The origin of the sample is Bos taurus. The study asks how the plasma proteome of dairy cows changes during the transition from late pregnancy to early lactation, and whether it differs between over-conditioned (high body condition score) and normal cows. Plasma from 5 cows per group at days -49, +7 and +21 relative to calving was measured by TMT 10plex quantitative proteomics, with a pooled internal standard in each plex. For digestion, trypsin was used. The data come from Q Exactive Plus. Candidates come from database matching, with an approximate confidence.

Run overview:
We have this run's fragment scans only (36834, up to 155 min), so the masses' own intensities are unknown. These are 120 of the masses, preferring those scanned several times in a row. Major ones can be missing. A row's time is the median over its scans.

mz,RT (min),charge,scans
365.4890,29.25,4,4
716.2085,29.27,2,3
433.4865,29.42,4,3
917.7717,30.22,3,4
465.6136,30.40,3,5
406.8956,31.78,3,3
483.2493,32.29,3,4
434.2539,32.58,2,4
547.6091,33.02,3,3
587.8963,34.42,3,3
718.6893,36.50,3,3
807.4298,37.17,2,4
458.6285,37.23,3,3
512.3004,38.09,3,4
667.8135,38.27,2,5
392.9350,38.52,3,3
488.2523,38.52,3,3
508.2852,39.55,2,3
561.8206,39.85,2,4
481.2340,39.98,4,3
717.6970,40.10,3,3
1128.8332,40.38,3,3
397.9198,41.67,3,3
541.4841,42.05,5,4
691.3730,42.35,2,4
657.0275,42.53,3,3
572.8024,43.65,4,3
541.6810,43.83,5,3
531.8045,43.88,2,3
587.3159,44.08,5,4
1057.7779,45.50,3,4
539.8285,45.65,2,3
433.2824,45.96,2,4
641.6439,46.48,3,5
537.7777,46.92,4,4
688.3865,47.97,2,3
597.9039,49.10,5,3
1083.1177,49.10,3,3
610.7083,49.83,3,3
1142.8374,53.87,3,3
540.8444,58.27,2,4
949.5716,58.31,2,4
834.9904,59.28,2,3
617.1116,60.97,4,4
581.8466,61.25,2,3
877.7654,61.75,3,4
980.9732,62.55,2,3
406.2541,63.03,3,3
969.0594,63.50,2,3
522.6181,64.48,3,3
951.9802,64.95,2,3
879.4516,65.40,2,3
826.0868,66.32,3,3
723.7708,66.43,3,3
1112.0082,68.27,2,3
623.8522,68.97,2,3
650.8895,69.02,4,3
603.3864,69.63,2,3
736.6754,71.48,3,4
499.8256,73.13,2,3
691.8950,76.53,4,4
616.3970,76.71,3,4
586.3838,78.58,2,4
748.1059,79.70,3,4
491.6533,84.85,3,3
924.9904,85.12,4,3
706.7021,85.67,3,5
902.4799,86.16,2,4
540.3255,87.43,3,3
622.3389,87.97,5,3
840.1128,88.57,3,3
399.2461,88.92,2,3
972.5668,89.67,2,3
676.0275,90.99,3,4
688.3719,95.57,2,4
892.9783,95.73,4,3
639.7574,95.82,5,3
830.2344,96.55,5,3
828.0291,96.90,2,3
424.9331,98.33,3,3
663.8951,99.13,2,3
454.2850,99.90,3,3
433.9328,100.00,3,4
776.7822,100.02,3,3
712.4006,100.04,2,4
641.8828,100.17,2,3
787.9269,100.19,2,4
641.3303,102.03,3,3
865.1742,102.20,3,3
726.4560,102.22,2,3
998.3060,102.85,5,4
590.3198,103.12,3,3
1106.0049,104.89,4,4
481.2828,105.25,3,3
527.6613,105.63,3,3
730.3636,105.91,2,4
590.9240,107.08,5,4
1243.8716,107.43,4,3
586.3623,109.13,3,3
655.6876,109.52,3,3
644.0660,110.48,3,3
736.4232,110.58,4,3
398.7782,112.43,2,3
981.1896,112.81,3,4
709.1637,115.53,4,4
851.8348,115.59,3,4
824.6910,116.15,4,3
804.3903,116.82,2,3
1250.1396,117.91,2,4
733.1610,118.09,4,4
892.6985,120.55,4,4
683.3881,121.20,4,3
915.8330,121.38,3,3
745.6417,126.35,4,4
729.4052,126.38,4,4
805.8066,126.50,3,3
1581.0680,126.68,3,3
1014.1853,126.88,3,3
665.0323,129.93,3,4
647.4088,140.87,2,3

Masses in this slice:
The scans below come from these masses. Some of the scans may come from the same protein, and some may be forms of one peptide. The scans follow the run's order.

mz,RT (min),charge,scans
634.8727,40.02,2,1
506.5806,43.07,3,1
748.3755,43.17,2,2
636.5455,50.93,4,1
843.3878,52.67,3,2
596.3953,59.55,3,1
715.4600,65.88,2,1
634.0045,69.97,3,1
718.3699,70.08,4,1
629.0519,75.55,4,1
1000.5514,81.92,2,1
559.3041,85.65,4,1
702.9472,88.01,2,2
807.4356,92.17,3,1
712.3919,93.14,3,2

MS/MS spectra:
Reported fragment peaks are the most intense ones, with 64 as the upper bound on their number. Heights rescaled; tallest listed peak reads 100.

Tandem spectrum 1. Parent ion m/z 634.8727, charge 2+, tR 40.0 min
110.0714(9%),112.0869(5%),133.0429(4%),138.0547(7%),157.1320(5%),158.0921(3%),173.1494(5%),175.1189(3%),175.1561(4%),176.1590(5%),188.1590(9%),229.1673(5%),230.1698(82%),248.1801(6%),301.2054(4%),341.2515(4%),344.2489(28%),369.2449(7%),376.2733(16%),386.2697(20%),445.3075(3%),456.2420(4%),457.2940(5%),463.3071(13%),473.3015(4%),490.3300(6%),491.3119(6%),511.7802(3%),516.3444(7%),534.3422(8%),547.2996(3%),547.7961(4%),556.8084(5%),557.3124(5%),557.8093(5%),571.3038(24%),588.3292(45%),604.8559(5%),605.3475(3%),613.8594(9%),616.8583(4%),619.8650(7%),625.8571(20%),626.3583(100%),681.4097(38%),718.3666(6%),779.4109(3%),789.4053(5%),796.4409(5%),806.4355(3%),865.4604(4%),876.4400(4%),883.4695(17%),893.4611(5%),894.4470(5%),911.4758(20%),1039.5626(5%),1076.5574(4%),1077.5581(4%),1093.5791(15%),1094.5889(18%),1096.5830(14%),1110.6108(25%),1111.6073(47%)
Proposed sequence: [TMT6plex]-RSDFASK[TMT6plex]
P(correct): 99%
Fragment assignments: 112.09 is imm(R-NH3), 230.17 is cleaved tag, 376.27 is y1, 386.27 is b1, 445.31 is a2, 463.31 is y2, 473.30 is b2, 534.34 is y3, 571.30 is b3-NH3, 588.33 is b3, 625.86 is p-H2O²⁺, 626.36 is p-NH3²⁺, 681.41 is y4, 718.37 is b4-NH3, 779.41 is y5-NH3, 789.41 is b5-NH3, 796.44 is y5, 806.44 is b5, 865.46 is y6-H2O, 876.44 is b6-NH3, 883.47 is y6, 893.46 is b6

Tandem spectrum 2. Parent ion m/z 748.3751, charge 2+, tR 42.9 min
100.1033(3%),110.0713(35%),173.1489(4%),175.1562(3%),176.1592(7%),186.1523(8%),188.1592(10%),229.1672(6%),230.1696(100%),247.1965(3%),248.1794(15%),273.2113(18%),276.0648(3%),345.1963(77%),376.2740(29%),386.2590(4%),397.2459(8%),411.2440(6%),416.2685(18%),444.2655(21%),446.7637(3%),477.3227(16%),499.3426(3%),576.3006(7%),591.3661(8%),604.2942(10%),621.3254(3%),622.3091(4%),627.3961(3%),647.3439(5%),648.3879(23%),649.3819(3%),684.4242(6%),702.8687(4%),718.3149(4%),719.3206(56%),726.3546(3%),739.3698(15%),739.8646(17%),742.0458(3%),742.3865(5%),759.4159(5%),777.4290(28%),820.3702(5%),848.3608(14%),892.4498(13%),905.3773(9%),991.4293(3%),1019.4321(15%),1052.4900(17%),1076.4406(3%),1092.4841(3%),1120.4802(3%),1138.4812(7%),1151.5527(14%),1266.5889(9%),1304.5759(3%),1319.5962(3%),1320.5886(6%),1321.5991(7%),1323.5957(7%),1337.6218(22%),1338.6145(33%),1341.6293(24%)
Proposed sequence: [TMT6plex]-DVC[Carbamidomethyl]DEGNTK[TMT6plex]
P(correct): 99%
Fragment assignments: 230.17 is cleaved tag, 276.06 is internal C[Carbamidomethyl]D, 345.20 is b1, 376.27 is y1, 416.27 is a2, 444.27 is b2, 477.32 is y2, 576.30 is a3, 591.37 is y3, 604.29 is b3, 648.39 is y4, 719.32 is b4, 739.37 is p-H2O²⁺, 739.86 is p-NH3²⁺, 759.42 is y5-H2O, 777.43 is y5, 820.37 is a5, 848.36 is b5, 892.45 is y6, 905.38 is b6, 991.43 is a7, 1019.43 is b7, 1052.49 is y7, 1092.48 is a8, 1120.48 is b8, 1151.55 is y8

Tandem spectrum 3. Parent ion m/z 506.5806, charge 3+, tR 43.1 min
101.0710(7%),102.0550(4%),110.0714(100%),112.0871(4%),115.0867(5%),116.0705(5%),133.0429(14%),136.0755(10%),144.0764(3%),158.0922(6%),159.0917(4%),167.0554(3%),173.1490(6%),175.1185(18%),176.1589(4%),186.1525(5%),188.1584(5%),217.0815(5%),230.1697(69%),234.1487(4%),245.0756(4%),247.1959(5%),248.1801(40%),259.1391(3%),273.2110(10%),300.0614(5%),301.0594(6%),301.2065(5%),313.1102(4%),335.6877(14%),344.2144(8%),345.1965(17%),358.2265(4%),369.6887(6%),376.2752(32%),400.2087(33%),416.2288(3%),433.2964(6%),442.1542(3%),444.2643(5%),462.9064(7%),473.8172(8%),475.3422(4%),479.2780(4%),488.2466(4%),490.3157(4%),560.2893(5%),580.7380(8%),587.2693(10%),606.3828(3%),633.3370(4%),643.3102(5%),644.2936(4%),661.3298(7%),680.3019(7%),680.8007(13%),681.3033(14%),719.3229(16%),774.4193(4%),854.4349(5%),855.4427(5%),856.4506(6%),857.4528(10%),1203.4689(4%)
Relative to scan 2, the neutral mass is about 21.98 Da heavier. Shared peaks include that scan's b1, b2, b4 and y1.
Proposed sequence: [TMT6plex]-DVC[Carbamidomethyl]DEGNTK[TMT6plex] plus a sodium ion in place of a proton (+21.982 Da), site not determined
P(correct): 90%
Fragment assignments: 133.04 is imm(C(cam)), 230.17 is cleaved tag, 345.20 is b1, 376.28 is y1, 400.21 is y5²⁺, 444.26 is b2, 587.27 is y8²⁺, 719.32 is b4

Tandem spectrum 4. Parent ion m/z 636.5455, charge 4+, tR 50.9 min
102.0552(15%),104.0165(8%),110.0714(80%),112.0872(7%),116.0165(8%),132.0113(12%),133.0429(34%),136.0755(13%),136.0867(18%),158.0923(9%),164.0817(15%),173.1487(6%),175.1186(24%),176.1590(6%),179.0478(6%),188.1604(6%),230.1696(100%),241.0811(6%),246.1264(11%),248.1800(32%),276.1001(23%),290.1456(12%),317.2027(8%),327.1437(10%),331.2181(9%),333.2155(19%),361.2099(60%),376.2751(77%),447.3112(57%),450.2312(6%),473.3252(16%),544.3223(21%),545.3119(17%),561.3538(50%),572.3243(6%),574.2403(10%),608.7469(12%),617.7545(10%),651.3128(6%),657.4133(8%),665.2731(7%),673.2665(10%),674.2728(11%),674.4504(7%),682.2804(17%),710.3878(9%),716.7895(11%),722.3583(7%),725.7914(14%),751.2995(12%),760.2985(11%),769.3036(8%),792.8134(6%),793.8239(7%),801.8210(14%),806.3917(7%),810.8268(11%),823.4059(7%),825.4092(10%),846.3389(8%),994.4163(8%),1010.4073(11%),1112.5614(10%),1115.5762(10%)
Proposed sequence: [TMT6plex]-SLDEC[Carbamidomethyl]C[Carbamidomethyl]H[Oxidation]SESSTAC[Carbamidomethyl]LNAK[TMT6plex]
P(correct): 75%
Fragment assignments: 102.06 is imm(E), 110.07 is imm(H), 133.04 is imm(C(cam)), 230.17 is cleaved tag, 317.20 is b1, 376.28 is y1, 447.31 is y2, 544.32 is y3-NH3, 545.31 is b3, 561.35 is y3, 574.24 is b7²⁺, 608.75 is b8-H2O²⁺, 617.75 is b8²⁺, 657.41 is y4-NH3, 673.27 is b9-H2O²⁺, 682.28 is b9²⁺, 716.79 is b10-H2O²⁺, 725.79 is b10²⁺, 760.30 is b11-H2O²⁺, 769.30 is b11²⁺, 810.83 is b12-H2O²⁺, 846.34 is b13-H2O²⁺, 994.42 is b6

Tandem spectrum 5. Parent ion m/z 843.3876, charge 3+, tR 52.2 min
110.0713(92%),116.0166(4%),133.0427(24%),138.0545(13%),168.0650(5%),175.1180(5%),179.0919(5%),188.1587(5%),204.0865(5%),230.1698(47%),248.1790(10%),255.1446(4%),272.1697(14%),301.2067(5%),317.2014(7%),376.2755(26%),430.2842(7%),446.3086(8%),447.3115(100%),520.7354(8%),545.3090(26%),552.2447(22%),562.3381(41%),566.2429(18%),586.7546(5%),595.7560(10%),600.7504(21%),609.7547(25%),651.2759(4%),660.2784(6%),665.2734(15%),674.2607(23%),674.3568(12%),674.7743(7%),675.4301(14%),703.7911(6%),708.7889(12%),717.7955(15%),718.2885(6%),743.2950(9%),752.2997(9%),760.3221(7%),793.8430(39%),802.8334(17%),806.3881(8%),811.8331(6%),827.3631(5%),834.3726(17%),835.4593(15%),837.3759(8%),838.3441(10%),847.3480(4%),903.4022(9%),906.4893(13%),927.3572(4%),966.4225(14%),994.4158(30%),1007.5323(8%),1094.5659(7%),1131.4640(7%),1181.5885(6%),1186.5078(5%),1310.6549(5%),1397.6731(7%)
Proposed sequence: [TMT6plex]-SLDEC[Carbamidomethyl]C[Carbamidomethyl]HSESSTAC[Carbamidomethyl]LN[Deamidated]AK[TMT6plex]
P(correct): 99%
Fragment assignments: 110.07 is imm(H), 133.04 is imm(C(cam)), 230.17 is cleaved tag, 317.20 is b1, 376.28 is y1, 430.28 is b2, 447.31 is y2, 545.31 is b3, 562.34 is y3, 566.24 is b7²⁺, 600.75 is b8-H2O²⁺, 609.75 is b8²⁺, 665.27 is b9-H2O²⁺, 674.36 is b4, 675.43 is y4, 708.79 is b10-H2O²⁺, 717.80 is b10²⁺, 752.30 is b11-H2O²⁺, 802.83 is b12-H2O²⁺, 806.39 is a5, 811.83 is b12²⁺, 834.37 is b5, 835.46 is y5, 837.38 is p-H2O³⁺, 838.34 is b13-H2O²⁺, 847.35 is b13²⁺, 906.49 is y6, 927.36 is b14²⁺, 966.42 is a6, 994.42 is b6, 1007.53 is y7, 1094.57 is y8, 1131.46 is b7, 1181.59 is y9, 1310.65 is y10, 1397.67 is y11

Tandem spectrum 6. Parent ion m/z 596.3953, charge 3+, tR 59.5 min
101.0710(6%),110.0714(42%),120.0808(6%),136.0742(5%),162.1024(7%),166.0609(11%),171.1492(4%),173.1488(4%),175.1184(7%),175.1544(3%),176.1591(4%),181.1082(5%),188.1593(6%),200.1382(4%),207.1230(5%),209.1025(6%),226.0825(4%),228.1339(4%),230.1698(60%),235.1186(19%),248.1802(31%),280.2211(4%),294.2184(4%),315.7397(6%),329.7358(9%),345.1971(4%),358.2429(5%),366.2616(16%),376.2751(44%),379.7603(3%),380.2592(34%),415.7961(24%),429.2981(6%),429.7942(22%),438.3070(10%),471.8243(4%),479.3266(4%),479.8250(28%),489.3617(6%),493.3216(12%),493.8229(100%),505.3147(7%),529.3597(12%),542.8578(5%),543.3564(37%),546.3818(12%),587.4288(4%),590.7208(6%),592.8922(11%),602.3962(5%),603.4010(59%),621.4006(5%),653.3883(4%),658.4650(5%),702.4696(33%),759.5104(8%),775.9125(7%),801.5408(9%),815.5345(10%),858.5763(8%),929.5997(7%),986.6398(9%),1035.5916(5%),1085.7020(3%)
Proposed sequence: [TMT6plex]-K[TMT6plex]ATVQVVGGLK[TMT6plex]
P(correct): 99%
Fragment assignments: 101.07 is imm(Q), 200.14 is internal VQ-CO, 228.13 is internal VQ, 230.17 is cleaved tag, 294.22 is b1²⁺, 329.74 is b2²⁺, 376.28 is y1, 380.26 is b3²⁺, 429.79 is b4²⁺, 489.36 is y2, 493.82 is b5²⁺, 529.36 is y3-NH3, 543.36 is b6²⁺, 546.38 is y3, 587.43 is b1, 590.72 is p-NH3³⁺, 592.89 is b7²⁺, 603.40 is y4, 621.40 is b8²⁺, 658.47 is b2, 702.47 is y5, 759.51 is b3, 801.54 is y6, 858.58 is b4, 929.60 is y7, 986.64 is b5, 1085.70 is b6

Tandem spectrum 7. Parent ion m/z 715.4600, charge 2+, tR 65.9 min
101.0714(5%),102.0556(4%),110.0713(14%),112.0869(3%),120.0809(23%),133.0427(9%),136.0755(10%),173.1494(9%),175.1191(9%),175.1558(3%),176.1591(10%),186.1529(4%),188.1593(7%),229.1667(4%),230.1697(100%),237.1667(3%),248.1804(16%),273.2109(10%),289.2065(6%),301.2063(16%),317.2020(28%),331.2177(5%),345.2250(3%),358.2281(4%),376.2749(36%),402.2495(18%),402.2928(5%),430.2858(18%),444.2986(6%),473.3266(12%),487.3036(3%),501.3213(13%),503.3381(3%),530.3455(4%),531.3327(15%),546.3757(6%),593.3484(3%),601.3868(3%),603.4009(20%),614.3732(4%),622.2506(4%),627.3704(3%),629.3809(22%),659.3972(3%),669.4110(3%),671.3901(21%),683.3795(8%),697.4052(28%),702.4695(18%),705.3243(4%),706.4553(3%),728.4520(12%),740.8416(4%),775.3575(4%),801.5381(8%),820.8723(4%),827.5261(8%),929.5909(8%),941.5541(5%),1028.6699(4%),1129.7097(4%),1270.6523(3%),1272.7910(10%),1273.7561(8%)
Against scan 6, this peptide measures about 357.26 Da lighter. The peaks in common include scan 6's y1, y3, y4, y5, y6 and y7. Shifted by that mass: scan 6's b2 to 301.21 (b1 here), b3 to 402.25 (b2 here), b4 to 501.32 (b3 here), b5 to 629.38 (b4 here), b6 to 728.45 (b5 here).
Proposed sequence: [TMT6plex]-ATVQVVGGLK[TMT6plex]
P(correct): 99%
Fragment assignments: 101.07 is imm(Q), 230.17 is cleaved tag, 273.21 is a1, 301.21 is b1, 376.27 is y1, 402.25 is b2, 473.33 is a3, 501.32 is b3, 546.38 is y3, 601.39 is a4, 603.40 is y4, 629.38 is b4, 702.47 is y5, 706.46 is p-H2O²⁺, 728.45 is b5, 801.54 is y6, 929.59 is y7, 941.55 is b8, 1028.67 is y8, 1129.71 is y9

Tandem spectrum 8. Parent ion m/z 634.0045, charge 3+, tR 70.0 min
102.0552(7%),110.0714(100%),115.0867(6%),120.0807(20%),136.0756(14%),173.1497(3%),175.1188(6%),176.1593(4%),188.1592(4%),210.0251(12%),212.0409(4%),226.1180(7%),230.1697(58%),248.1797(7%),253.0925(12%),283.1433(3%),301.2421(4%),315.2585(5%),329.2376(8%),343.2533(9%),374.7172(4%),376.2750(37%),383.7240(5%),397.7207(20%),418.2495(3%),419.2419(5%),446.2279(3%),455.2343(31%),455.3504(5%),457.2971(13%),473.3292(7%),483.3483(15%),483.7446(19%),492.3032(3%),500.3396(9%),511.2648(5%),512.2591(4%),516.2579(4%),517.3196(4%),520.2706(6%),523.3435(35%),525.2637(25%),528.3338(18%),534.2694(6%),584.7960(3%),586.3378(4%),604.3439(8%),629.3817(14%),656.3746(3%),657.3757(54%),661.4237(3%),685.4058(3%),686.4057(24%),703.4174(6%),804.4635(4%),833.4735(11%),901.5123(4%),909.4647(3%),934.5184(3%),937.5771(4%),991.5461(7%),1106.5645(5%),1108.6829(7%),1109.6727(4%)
Proposed sequence: [TMT6plex]-LNAEHDGTFYFK[TMT6plex]
P(correct): 99%
Fragment assignments: 102.06 is imm(E), 110.07 is imm(H), 120.08 is imm(F), 136.08 is imm(Y), 230.17 is cleaved tag, 253.09 is internal HD, 315.26 is a1, 343.25 is b1, 376.28 is y1, 397.72 is b5²⁺, 446.23 is b6-H2O²⁺, 455.23 is b6²⁺, 457.30 is b2, 483.74 is b7²⁺, 500.34 is a3, 523.34 is y2, 525.26 is b8-H2O²⁺, 528.33 is b3, 534.27 is b8²⁺, 629.38 is a4, 657.38 is b4, 686.41 is y3, 833.47 is y4, 909.46 is b6, 934.52 is y5, 991.55 is y6, 1106.56 is y7

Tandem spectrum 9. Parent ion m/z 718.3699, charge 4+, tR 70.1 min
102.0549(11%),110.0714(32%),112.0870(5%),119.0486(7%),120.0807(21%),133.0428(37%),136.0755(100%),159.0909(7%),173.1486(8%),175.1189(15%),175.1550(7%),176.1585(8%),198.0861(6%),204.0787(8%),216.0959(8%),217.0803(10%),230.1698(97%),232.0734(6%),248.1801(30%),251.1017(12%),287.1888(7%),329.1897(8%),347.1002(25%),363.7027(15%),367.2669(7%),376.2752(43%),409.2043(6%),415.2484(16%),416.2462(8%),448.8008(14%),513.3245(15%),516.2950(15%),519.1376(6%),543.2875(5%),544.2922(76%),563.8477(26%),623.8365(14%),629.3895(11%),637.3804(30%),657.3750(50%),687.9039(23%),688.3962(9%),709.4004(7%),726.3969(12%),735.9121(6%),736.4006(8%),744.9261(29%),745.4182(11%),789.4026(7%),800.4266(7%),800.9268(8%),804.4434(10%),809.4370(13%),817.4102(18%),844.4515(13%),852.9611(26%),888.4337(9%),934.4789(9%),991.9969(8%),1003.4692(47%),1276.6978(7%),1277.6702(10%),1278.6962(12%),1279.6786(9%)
Proposed sequence: [TMT6plex]-GQELC[Carbamidomethyl]ADYSENTFTEYK[TMT6plex]K[TMT6plex]
P(correct): 99%
Fragment assignments: 102.05 is imm(E), 120.08 is imm(F), 133.04 is imm(C(cam)), 136.08 is imm(Y), 198.09 is internal NT-H2O, 204.08 is internal C[Carbamidomethyl]A-CO, 216.10 is internal NT, 217.08 is internal SE, 230.17 is cleaved tag, 232.07 is internal C[Carbamidomethyl]A, 251.10 is internal YS, 287.19 is b1, 347.10 is internal C[Carbamidomethyl]AD, 367.27 is y2²⁺, 376.28 is y1, 415.25 is b2, 448.80 is y3²⁺, 513.32 is y4²⁺, 516.30 is a3, 544.29 is b3, 563.85 is y5²⁺, 637.38 is y6²⁺, 657.38 is b4, 687.90 is y7²⁺, 735.91 is y8-H2O²⁺, 744.93 is y8²⁺, 800.93 is y9-NH3²⁺, 809.44 is y9²⁺, 817.41 is b5, 844.45 is y10-NH3²⁺, 852.96 is y10²⁺, 888.43 is b6, 992.00 is y12²⁺, 1003.47 is b7

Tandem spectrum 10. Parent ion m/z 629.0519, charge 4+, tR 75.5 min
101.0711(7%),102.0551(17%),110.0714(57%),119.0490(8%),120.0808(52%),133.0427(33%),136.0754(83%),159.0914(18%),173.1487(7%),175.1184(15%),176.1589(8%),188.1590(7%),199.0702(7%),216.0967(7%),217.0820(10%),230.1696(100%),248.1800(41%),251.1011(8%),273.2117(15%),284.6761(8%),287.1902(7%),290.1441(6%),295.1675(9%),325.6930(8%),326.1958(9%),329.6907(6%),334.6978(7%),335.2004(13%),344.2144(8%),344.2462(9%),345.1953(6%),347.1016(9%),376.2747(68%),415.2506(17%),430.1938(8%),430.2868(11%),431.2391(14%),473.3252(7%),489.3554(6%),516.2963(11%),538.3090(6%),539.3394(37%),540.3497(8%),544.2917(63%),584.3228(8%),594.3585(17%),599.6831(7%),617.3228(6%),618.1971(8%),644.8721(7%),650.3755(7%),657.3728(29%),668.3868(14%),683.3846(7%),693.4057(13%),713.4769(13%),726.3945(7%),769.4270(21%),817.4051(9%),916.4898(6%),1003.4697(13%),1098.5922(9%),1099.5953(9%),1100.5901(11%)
Relative to scan 9, this peptide measures about 357.27 Da lighter. Recurring here: that scan's b1, b2, b3, b4, b5, b7 and y1. Shifted by that mass, divided by the ion's charge: scan 9's y4²⁺ to 334.70 (y3²⁺ here).
Proposed sequence: [TMT6plex]-GQELC[Carbamidomethyl]ADYSENTFTEYK[TMT6plex]
P(correct): 99%
Fragment assignments: 101.07 is imm(Q), 102.06 is imm(E), 120.08 is imm(F), 133.04 is imm(C(cam)), 136.08 is imm(Y), 199.07 is internal SE-H2O, 216.10 is internal NT, 217.08 is internal SE, 230.17 is cleaved tag, 251.10 is internal YS, 287.19 is b1, 325.69 is y3-H2O²⁺, 334.70 is y3²⁺, 347.10 is internal C[Carbamidomethyl]AD, 376.27 is y1, 415.25 is b2, 516.30 is a3, 539.34 is y2, 544.29 is b3, 650.38 is y3-H2O, 657.37 is b4, 668.39 is y3, 769.43 is y4, 817.41 is b5, 916.49 is y5, 1003.47 is b7

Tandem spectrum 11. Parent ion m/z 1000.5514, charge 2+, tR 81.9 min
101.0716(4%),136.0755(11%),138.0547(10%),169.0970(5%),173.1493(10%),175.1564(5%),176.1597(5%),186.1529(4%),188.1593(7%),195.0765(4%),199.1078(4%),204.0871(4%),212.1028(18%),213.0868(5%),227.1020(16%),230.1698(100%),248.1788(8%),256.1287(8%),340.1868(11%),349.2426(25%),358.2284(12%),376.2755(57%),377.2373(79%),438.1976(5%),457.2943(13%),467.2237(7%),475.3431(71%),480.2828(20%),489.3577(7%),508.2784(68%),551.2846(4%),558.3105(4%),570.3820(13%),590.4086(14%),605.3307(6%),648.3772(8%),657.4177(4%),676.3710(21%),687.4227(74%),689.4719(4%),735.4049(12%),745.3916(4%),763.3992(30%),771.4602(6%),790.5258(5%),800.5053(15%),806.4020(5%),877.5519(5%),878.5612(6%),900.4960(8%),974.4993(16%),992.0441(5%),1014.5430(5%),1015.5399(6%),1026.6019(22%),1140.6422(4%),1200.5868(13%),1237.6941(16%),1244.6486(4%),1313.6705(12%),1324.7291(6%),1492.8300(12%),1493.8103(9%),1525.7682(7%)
Proposed sequence: [TMT6plex]-FMPASPNPELPDVK[TMT6plex]
P(correct): 99%
Fragment assignments: 169.10 is internal PA, 199.11 is internal PE-CO, 212.10 is internal PN, 213.09 is internal PD, 227.10 is internal PE, 230.17 is cleaved tag, 256.13 is internal PAS, 340.19 is internal PEL, 349.24 is a1, 376.28 is y1, 377.24 is b1, 438.20 is internal PNPE, 467.22 is internal PASPN, 475.34 is y2, 480.28 is a2, 508.28 is b2, 551.28 is internal PNPEL, 605.33 is b3, 648.38 is a4, 676.37 is b4, 687.42 is y4, 735.40 is a5, 745.39 is b5-H2O, 763.40 is b5, 800.51 is y5, 974.50 is b7, 992.04 is p-NH3²⁺, 1026.60 is y7, 1140.64 is y8, 1200.59 is b9, 1237.69 is y9, 1313.67 is b10, 1324.73 is y10, 1492.83 is y12, 1525.77 is b12

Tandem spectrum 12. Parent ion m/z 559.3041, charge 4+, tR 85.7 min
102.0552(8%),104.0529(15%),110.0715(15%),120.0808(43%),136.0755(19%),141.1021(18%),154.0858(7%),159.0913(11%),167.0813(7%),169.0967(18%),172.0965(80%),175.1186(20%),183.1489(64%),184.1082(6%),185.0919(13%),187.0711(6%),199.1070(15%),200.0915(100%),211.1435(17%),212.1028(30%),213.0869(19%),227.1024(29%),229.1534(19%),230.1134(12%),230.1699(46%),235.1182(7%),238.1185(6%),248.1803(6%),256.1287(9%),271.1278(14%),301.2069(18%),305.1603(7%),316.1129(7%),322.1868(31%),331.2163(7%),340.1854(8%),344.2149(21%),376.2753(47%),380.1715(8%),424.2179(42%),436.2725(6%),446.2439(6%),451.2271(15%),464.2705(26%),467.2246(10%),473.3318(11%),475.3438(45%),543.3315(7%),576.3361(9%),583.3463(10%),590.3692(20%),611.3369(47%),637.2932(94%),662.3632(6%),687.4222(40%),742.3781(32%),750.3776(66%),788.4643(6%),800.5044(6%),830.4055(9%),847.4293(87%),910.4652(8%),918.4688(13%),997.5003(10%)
Relative to scan 11, this peptide measures about 234.10 Da heavier. Recurring here: that scan's y1, y2, y4 and y5. Shifted by that mass: that scan's b1 to 611.34 (b3 here), b2 to 742.38 (b4 here), b4 to 910.47 (b6 here), b5 to 997.50 (b7 here).
Proposed sequence: [TMT6plex]-AYFMPASPNPELPDVK[TMT6plex]
P(correct): 99%
Fragment assignments: 102.06 is imm(E), 104.05 is imm(M), 120.08 is imm(F), 136.08 is imm(Y), 230.17 is cleaved tag, 238.12 is internal PAS-H2O, 256.13 is internal PAS, 301.21 is b1, 340.19 is internal PEL, 344.21 is y4²⁺, 376.28 is y1, 436.27 is a2, 464.27 is b2, 467.22 is internal PASPN, 475.34 is y2, 583.35 is a3, 590.37 is y3, 611.34 is b3, 687.42 is y4, 742.38 is b4, 800.50 is y5, 910.47 is b6, 997.50 is b7

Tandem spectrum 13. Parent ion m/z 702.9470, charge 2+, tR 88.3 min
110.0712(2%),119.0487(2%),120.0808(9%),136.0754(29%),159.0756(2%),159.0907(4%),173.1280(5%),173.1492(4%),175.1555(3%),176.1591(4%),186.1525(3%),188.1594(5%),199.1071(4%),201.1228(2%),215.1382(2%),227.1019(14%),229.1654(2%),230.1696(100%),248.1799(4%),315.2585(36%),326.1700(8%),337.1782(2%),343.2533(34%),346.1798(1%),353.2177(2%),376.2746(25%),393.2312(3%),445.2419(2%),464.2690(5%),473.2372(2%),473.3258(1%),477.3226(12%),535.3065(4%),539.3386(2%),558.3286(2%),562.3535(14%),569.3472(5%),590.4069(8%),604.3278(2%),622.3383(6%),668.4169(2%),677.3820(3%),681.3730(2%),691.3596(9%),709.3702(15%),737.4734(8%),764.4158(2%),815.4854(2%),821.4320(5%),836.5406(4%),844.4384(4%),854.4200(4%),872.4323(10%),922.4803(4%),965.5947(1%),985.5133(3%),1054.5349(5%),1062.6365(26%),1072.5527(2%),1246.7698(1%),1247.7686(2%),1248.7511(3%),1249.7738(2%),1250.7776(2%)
Proposed sequence: [TMT6plex]-IPEVFLTK[TMT6plex]
P(correct): 99%
Fragment assignments: 120.08 is imm(F), 230.17 is cleaved tag, 315.26 is a1, 326.17 is internal PEV, 343.25 is b1, 376.27 is y1, 473.24 is internal PEVF, 477.32 is y2, 569.35 is b3, 590.41 is y3, 668.42 is b4, 737.47 is y4, 815.49 is b5, 836.54 is y5, 1062.64 is y7

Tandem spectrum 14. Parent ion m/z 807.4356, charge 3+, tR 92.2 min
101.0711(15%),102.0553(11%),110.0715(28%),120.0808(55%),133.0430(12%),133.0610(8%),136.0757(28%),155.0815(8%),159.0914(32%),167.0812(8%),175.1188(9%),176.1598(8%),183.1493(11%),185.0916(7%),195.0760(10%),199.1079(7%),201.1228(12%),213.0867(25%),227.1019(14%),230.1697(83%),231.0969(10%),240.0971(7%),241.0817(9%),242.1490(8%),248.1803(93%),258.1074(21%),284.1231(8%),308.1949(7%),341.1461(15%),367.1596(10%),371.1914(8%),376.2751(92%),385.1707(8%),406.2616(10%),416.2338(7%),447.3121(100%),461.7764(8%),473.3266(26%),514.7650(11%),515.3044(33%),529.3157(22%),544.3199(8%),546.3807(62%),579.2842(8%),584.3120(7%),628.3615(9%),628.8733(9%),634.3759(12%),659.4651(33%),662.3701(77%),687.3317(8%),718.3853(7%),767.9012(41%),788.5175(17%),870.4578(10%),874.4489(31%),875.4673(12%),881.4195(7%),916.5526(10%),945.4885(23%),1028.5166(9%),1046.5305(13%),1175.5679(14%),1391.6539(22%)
Proposed sequence: [TMT6plex]-GK[Succinyl]FPDATETDLQELVAK[TMT6plex]
P(correct): 90%
Fragment assignments: 101.07 is imm(Q), 102.06 is imm(E), 120.08 is imm(F), 185.09 is internal PD-CO, 213.09 is internal PD, 230.17 is cleaved tag, 231.10 is internal TE, 240.10 is internal QE-H2O, 242.15 is internal LQ, 258.11 is internal QE, 284.12 is internal PDA, 371.19 is internal LQE, 376.28 is y1, 385.17 is internal PDAT, 447.31 is y2, 514.77 is b7-H2O²⁺, 515.30 is b2, 546.38 is y3, 579.28 is b8-H2O²⁺, 634.38 is a3, 659.47 is y4, 662.37 is b3, 687.33 is b10-H2O²⁺, 788.52 is y5, 874.45 is b5, 881.42 is b13²⁺, 916.55 is y6, 945.49 is b6, 1028.52 is b7-H2O, 1046.53 is b7, 1175.57 is b8, 1391.65 is b10

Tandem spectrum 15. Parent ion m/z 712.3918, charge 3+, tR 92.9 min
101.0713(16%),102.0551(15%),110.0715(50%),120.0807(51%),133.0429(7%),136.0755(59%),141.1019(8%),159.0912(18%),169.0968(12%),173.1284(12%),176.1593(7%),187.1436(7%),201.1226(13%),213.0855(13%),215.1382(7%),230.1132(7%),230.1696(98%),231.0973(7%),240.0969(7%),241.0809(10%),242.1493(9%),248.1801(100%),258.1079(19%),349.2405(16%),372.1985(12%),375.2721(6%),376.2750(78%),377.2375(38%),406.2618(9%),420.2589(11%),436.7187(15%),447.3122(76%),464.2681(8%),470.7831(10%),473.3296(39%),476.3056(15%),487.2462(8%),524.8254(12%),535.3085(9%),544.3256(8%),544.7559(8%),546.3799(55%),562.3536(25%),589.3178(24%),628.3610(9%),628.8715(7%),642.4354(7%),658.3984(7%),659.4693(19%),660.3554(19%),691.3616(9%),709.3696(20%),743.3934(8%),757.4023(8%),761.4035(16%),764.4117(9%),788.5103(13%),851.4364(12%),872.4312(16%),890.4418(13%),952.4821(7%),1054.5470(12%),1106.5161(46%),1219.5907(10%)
Compared with scan 14, this peptide measures about 285.13 Da lighter. Shared peaks include scan 14's y1, y2, y3, y4 and y5. Shifted by that mass: scan 14's b3 to 377.24 (b1 here), b5 to 589.32 (b3 here), b6 to 660.36 (b4 here), b7 to 761.40 (b5 here), b8 to 890.44 (b6 here).
Proposed sequence: [TMT6plex]-FPDATETDLQELVAK[TMT6plex]
P(correct): 99%
Fragment assignments: 101.07 is imm(Q), 102.06 is imm(E), 120.08 is imm(F), 230.17 is cleaved tag, 349.24 is a1, 376.28 is y1, 377.24 is b1, 447.31 is y2, 546.38 is y3, 589.32 is b3, 642.44 is y4-NH3, 659.47 is y4, 660.36 is b4, 743.39 is b5-H2O, 761.40 is b5, 788.51 is y5, 872.43 is b6-H2O, 890.44 is b6, 1106.52 is b8, 1219.59 is b9

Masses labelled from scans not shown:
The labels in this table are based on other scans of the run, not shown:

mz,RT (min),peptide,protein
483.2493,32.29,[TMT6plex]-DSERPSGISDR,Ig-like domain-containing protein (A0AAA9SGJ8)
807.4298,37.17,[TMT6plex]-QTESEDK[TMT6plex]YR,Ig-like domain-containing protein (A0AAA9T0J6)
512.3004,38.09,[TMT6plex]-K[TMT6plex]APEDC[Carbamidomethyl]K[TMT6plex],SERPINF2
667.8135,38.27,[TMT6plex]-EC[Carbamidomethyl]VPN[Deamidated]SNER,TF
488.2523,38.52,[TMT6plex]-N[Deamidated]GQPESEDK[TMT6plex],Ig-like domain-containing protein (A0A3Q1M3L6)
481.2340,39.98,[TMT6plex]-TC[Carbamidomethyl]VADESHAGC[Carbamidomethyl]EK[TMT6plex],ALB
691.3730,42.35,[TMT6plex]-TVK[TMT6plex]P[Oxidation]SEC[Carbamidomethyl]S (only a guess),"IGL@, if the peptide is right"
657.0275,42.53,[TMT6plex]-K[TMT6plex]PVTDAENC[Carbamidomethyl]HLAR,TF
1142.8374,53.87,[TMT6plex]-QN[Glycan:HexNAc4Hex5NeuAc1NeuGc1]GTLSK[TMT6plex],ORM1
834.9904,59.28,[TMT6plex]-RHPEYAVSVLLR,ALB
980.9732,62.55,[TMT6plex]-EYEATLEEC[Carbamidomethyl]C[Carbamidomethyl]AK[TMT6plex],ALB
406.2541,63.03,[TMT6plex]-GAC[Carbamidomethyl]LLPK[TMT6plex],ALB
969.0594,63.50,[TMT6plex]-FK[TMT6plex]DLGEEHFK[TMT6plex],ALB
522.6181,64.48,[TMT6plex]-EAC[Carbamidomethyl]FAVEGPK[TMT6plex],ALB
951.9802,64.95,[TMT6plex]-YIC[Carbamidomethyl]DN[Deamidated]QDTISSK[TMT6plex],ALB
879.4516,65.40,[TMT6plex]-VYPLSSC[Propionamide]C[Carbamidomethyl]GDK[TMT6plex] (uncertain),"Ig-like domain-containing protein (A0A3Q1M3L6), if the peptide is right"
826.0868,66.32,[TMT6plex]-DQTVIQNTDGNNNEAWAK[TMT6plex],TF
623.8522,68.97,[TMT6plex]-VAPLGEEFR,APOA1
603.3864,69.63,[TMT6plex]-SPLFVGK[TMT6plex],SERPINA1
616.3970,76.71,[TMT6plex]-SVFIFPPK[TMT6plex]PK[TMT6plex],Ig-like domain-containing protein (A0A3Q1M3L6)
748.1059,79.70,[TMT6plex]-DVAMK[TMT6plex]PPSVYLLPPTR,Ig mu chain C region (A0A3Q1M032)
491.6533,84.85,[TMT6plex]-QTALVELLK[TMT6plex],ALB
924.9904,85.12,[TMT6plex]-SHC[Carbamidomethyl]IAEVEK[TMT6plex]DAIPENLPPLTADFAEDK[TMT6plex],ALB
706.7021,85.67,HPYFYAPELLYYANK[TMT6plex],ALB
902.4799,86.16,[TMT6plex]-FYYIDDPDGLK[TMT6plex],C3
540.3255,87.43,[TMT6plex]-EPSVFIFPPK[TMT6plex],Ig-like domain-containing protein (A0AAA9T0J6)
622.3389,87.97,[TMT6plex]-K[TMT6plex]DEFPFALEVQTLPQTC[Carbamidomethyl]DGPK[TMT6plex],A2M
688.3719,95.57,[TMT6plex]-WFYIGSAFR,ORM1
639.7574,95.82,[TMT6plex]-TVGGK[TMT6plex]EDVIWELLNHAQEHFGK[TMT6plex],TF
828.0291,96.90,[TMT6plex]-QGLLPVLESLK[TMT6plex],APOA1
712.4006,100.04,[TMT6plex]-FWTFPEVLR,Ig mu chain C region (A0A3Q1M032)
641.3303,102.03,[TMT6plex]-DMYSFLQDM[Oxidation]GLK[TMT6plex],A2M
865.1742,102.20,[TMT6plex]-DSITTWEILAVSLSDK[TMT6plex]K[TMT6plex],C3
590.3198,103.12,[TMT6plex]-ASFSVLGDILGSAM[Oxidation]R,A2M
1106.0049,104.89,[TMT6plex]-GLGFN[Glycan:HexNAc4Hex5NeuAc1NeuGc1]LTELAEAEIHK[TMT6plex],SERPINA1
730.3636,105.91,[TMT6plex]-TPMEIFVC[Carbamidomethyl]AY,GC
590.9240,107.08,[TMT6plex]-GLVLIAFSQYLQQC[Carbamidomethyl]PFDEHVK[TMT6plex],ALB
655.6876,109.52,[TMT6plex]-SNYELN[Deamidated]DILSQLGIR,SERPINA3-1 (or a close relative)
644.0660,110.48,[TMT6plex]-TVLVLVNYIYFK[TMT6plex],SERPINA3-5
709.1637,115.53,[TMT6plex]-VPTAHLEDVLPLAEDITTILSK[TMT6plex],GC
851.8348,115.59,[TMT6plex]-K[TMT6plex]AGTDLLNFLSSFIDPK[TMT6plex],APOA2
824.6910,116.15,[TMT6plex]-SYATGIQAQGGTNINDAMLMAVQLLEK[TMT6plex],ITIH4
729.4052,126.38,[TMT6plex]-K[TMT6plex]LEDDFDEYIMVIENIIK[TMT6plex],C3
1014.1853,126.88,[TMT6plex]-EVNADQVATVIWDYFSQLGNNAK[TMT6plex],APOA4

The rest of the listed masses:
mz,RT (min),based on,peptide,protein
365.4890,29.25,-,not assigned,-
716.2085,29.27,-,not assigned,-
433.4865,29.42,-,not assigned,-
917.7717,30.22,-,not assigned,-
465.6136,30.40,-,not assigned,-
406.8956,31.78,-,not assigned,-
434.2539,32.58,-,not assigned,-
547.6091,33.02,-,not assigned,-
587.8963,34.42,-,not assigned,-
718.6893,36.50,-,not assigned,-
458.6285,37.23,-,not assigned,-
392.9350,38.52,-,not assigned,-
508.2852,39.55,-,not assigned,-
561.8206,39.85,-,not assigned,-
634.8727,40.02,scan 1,[TMT6plex]-RSDFASK[TMT6plex],GC
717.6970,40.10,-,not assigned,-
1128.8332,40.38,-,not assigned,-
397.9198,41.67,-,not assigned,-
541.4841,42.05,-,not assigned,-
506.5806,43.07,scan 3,"[TMT6plex]-DVC[Carbamidomethyl]DEGNTK[TMT6plex] and a sodium ion in place of a proton (+21.982 Da), position not fixed by the fragments",GC
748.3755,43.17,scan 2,[TMT6plex]-DVC[Carbamidomethyl]DEGNTK[TMT6plex],GC
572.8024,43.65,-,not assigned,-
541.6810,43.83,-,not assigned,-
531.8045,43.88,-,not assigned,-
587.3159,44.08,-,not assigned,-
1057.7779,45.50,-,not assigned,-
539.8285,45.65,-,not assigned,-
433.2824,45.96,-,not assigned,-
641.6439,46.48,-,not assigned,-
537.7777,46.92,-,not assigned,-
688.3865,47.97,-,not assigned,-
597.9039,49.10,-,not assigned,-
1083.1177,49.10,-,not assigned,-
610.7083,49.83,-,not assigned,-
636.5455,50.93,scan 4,[TMT6plex]-SLDEC[Carbamidomethyl]C[Carbamidomethyl]H[Oxidation]SESSTAC[Carbamidomethyl]LNAK[TMT6plex] (uncertain),"GC, if the peptide is right"
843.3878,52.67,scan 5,[TMT6plex]-SLDEC[Carbamidomethyl]C[Carbamidomethyl]HSESSTAC[Carbamidomethyl]LN[Deamidated]AK[TMT6plex],GC
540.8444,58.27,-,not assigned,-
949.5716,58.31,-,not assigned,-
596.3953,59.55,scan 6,[TMT6plex]-K[TMT6plex]ATVQVVGGLK[TMT6plex],KNG2
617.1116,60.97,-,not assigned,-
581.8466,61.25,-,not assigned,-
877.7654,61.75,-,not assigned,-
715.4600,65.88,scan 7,[TMT6plex]-ATVQVVGGLK[TMT6plex],KNG2
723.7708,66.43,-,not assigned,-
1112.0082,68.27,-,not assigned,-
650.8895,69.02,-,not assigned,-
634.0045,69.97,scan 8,[TMT6plex]-LNAEHDGTFYFK[TMT6plex],KNG2
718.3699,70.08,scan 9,[TMT6plex]-GQELC[Carbamidomethyl]ADYSENTFTEYK[TMT6plex]K[TMT6plex],GC
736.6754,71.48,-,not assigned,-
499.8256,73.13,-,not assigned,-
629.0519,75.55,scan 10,[TMT6plex]-GQELC[Carbamidomethyl]ADYSENTFTEYK[TMT6plex],GC
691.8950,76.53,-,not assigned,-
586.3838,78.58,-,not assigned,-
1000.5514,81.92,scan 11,[TMT6plex]-FMPASPNPELPDVK[TMT6plex],GC
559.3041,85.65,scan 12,[TMT6plex]-AYFMPASPNPELPDVK[TMT6plex],GC
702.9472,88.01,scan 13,[TMT6plex]-IPEVFLTK[TMT6plex],GC
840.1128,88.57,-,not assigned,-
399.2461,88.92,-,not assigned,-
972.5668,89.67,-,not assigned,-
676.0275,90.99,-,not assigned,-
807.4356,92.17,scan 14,[TMT6plex]-GK[Succinyl]FPDATETDLQELVAK[TMT6plex],GC
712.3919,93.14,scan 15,[TMT6plex]-FPDATETDLQELVAK[TMT6plex],GC
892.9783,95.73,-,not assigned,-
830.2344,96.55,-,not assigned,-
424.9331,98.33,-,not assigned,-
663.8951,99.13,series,"likely an ethoxylated polymer, one of a series with steps of C2H4O",-
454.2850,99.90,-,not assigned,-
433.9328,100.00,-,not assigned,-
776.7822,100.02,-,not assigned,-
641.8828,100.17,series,"likely an ethoxylated polymer, one of a series with steps of C2H4O",-
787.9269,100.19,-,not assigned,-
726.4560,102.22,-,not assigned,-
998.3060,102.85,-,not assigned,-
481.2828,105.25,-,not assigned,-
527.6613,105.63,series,"likely an ethoxylated polymer, one of a series with steps of C2H4O",-
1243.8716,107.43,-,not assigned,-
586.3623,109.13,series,"likely an ethoxylated polymer, one of a series with steps of C2H4O",-
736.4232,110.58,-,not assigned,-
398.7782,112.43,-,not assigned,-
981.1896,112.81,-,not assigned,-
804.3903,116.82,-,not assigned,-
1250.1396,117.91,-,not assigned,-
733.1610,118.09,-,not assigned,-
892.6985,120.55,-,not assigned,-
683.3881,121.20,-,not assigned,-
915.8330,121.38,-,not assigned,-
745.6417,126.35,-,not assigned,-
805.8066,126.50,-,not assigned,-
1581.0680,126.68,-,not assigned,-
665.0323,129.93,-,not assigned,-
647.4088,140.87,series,"likely an ethoxylated polymer, one of a series with steps of C2H4O",-

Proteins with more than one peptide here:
- Scans 1, 2, 3, 5, 9, 10, 11, 12, 13, 14 and 15: 10 peptides of Vitamin D-binding protein (GC, Q3MHN5). These scans cover residues 311-326, 332-340, 355-362, 370-387, 402-419 and 427-450 of its 474 residues. Scan 4 may belong here too.
- Scans 6, 7 and 8: 3 peptides of Kininogen-2 (KNG2, P01045). These scans cover residues 286-297 and 303-313 of its 619 residues.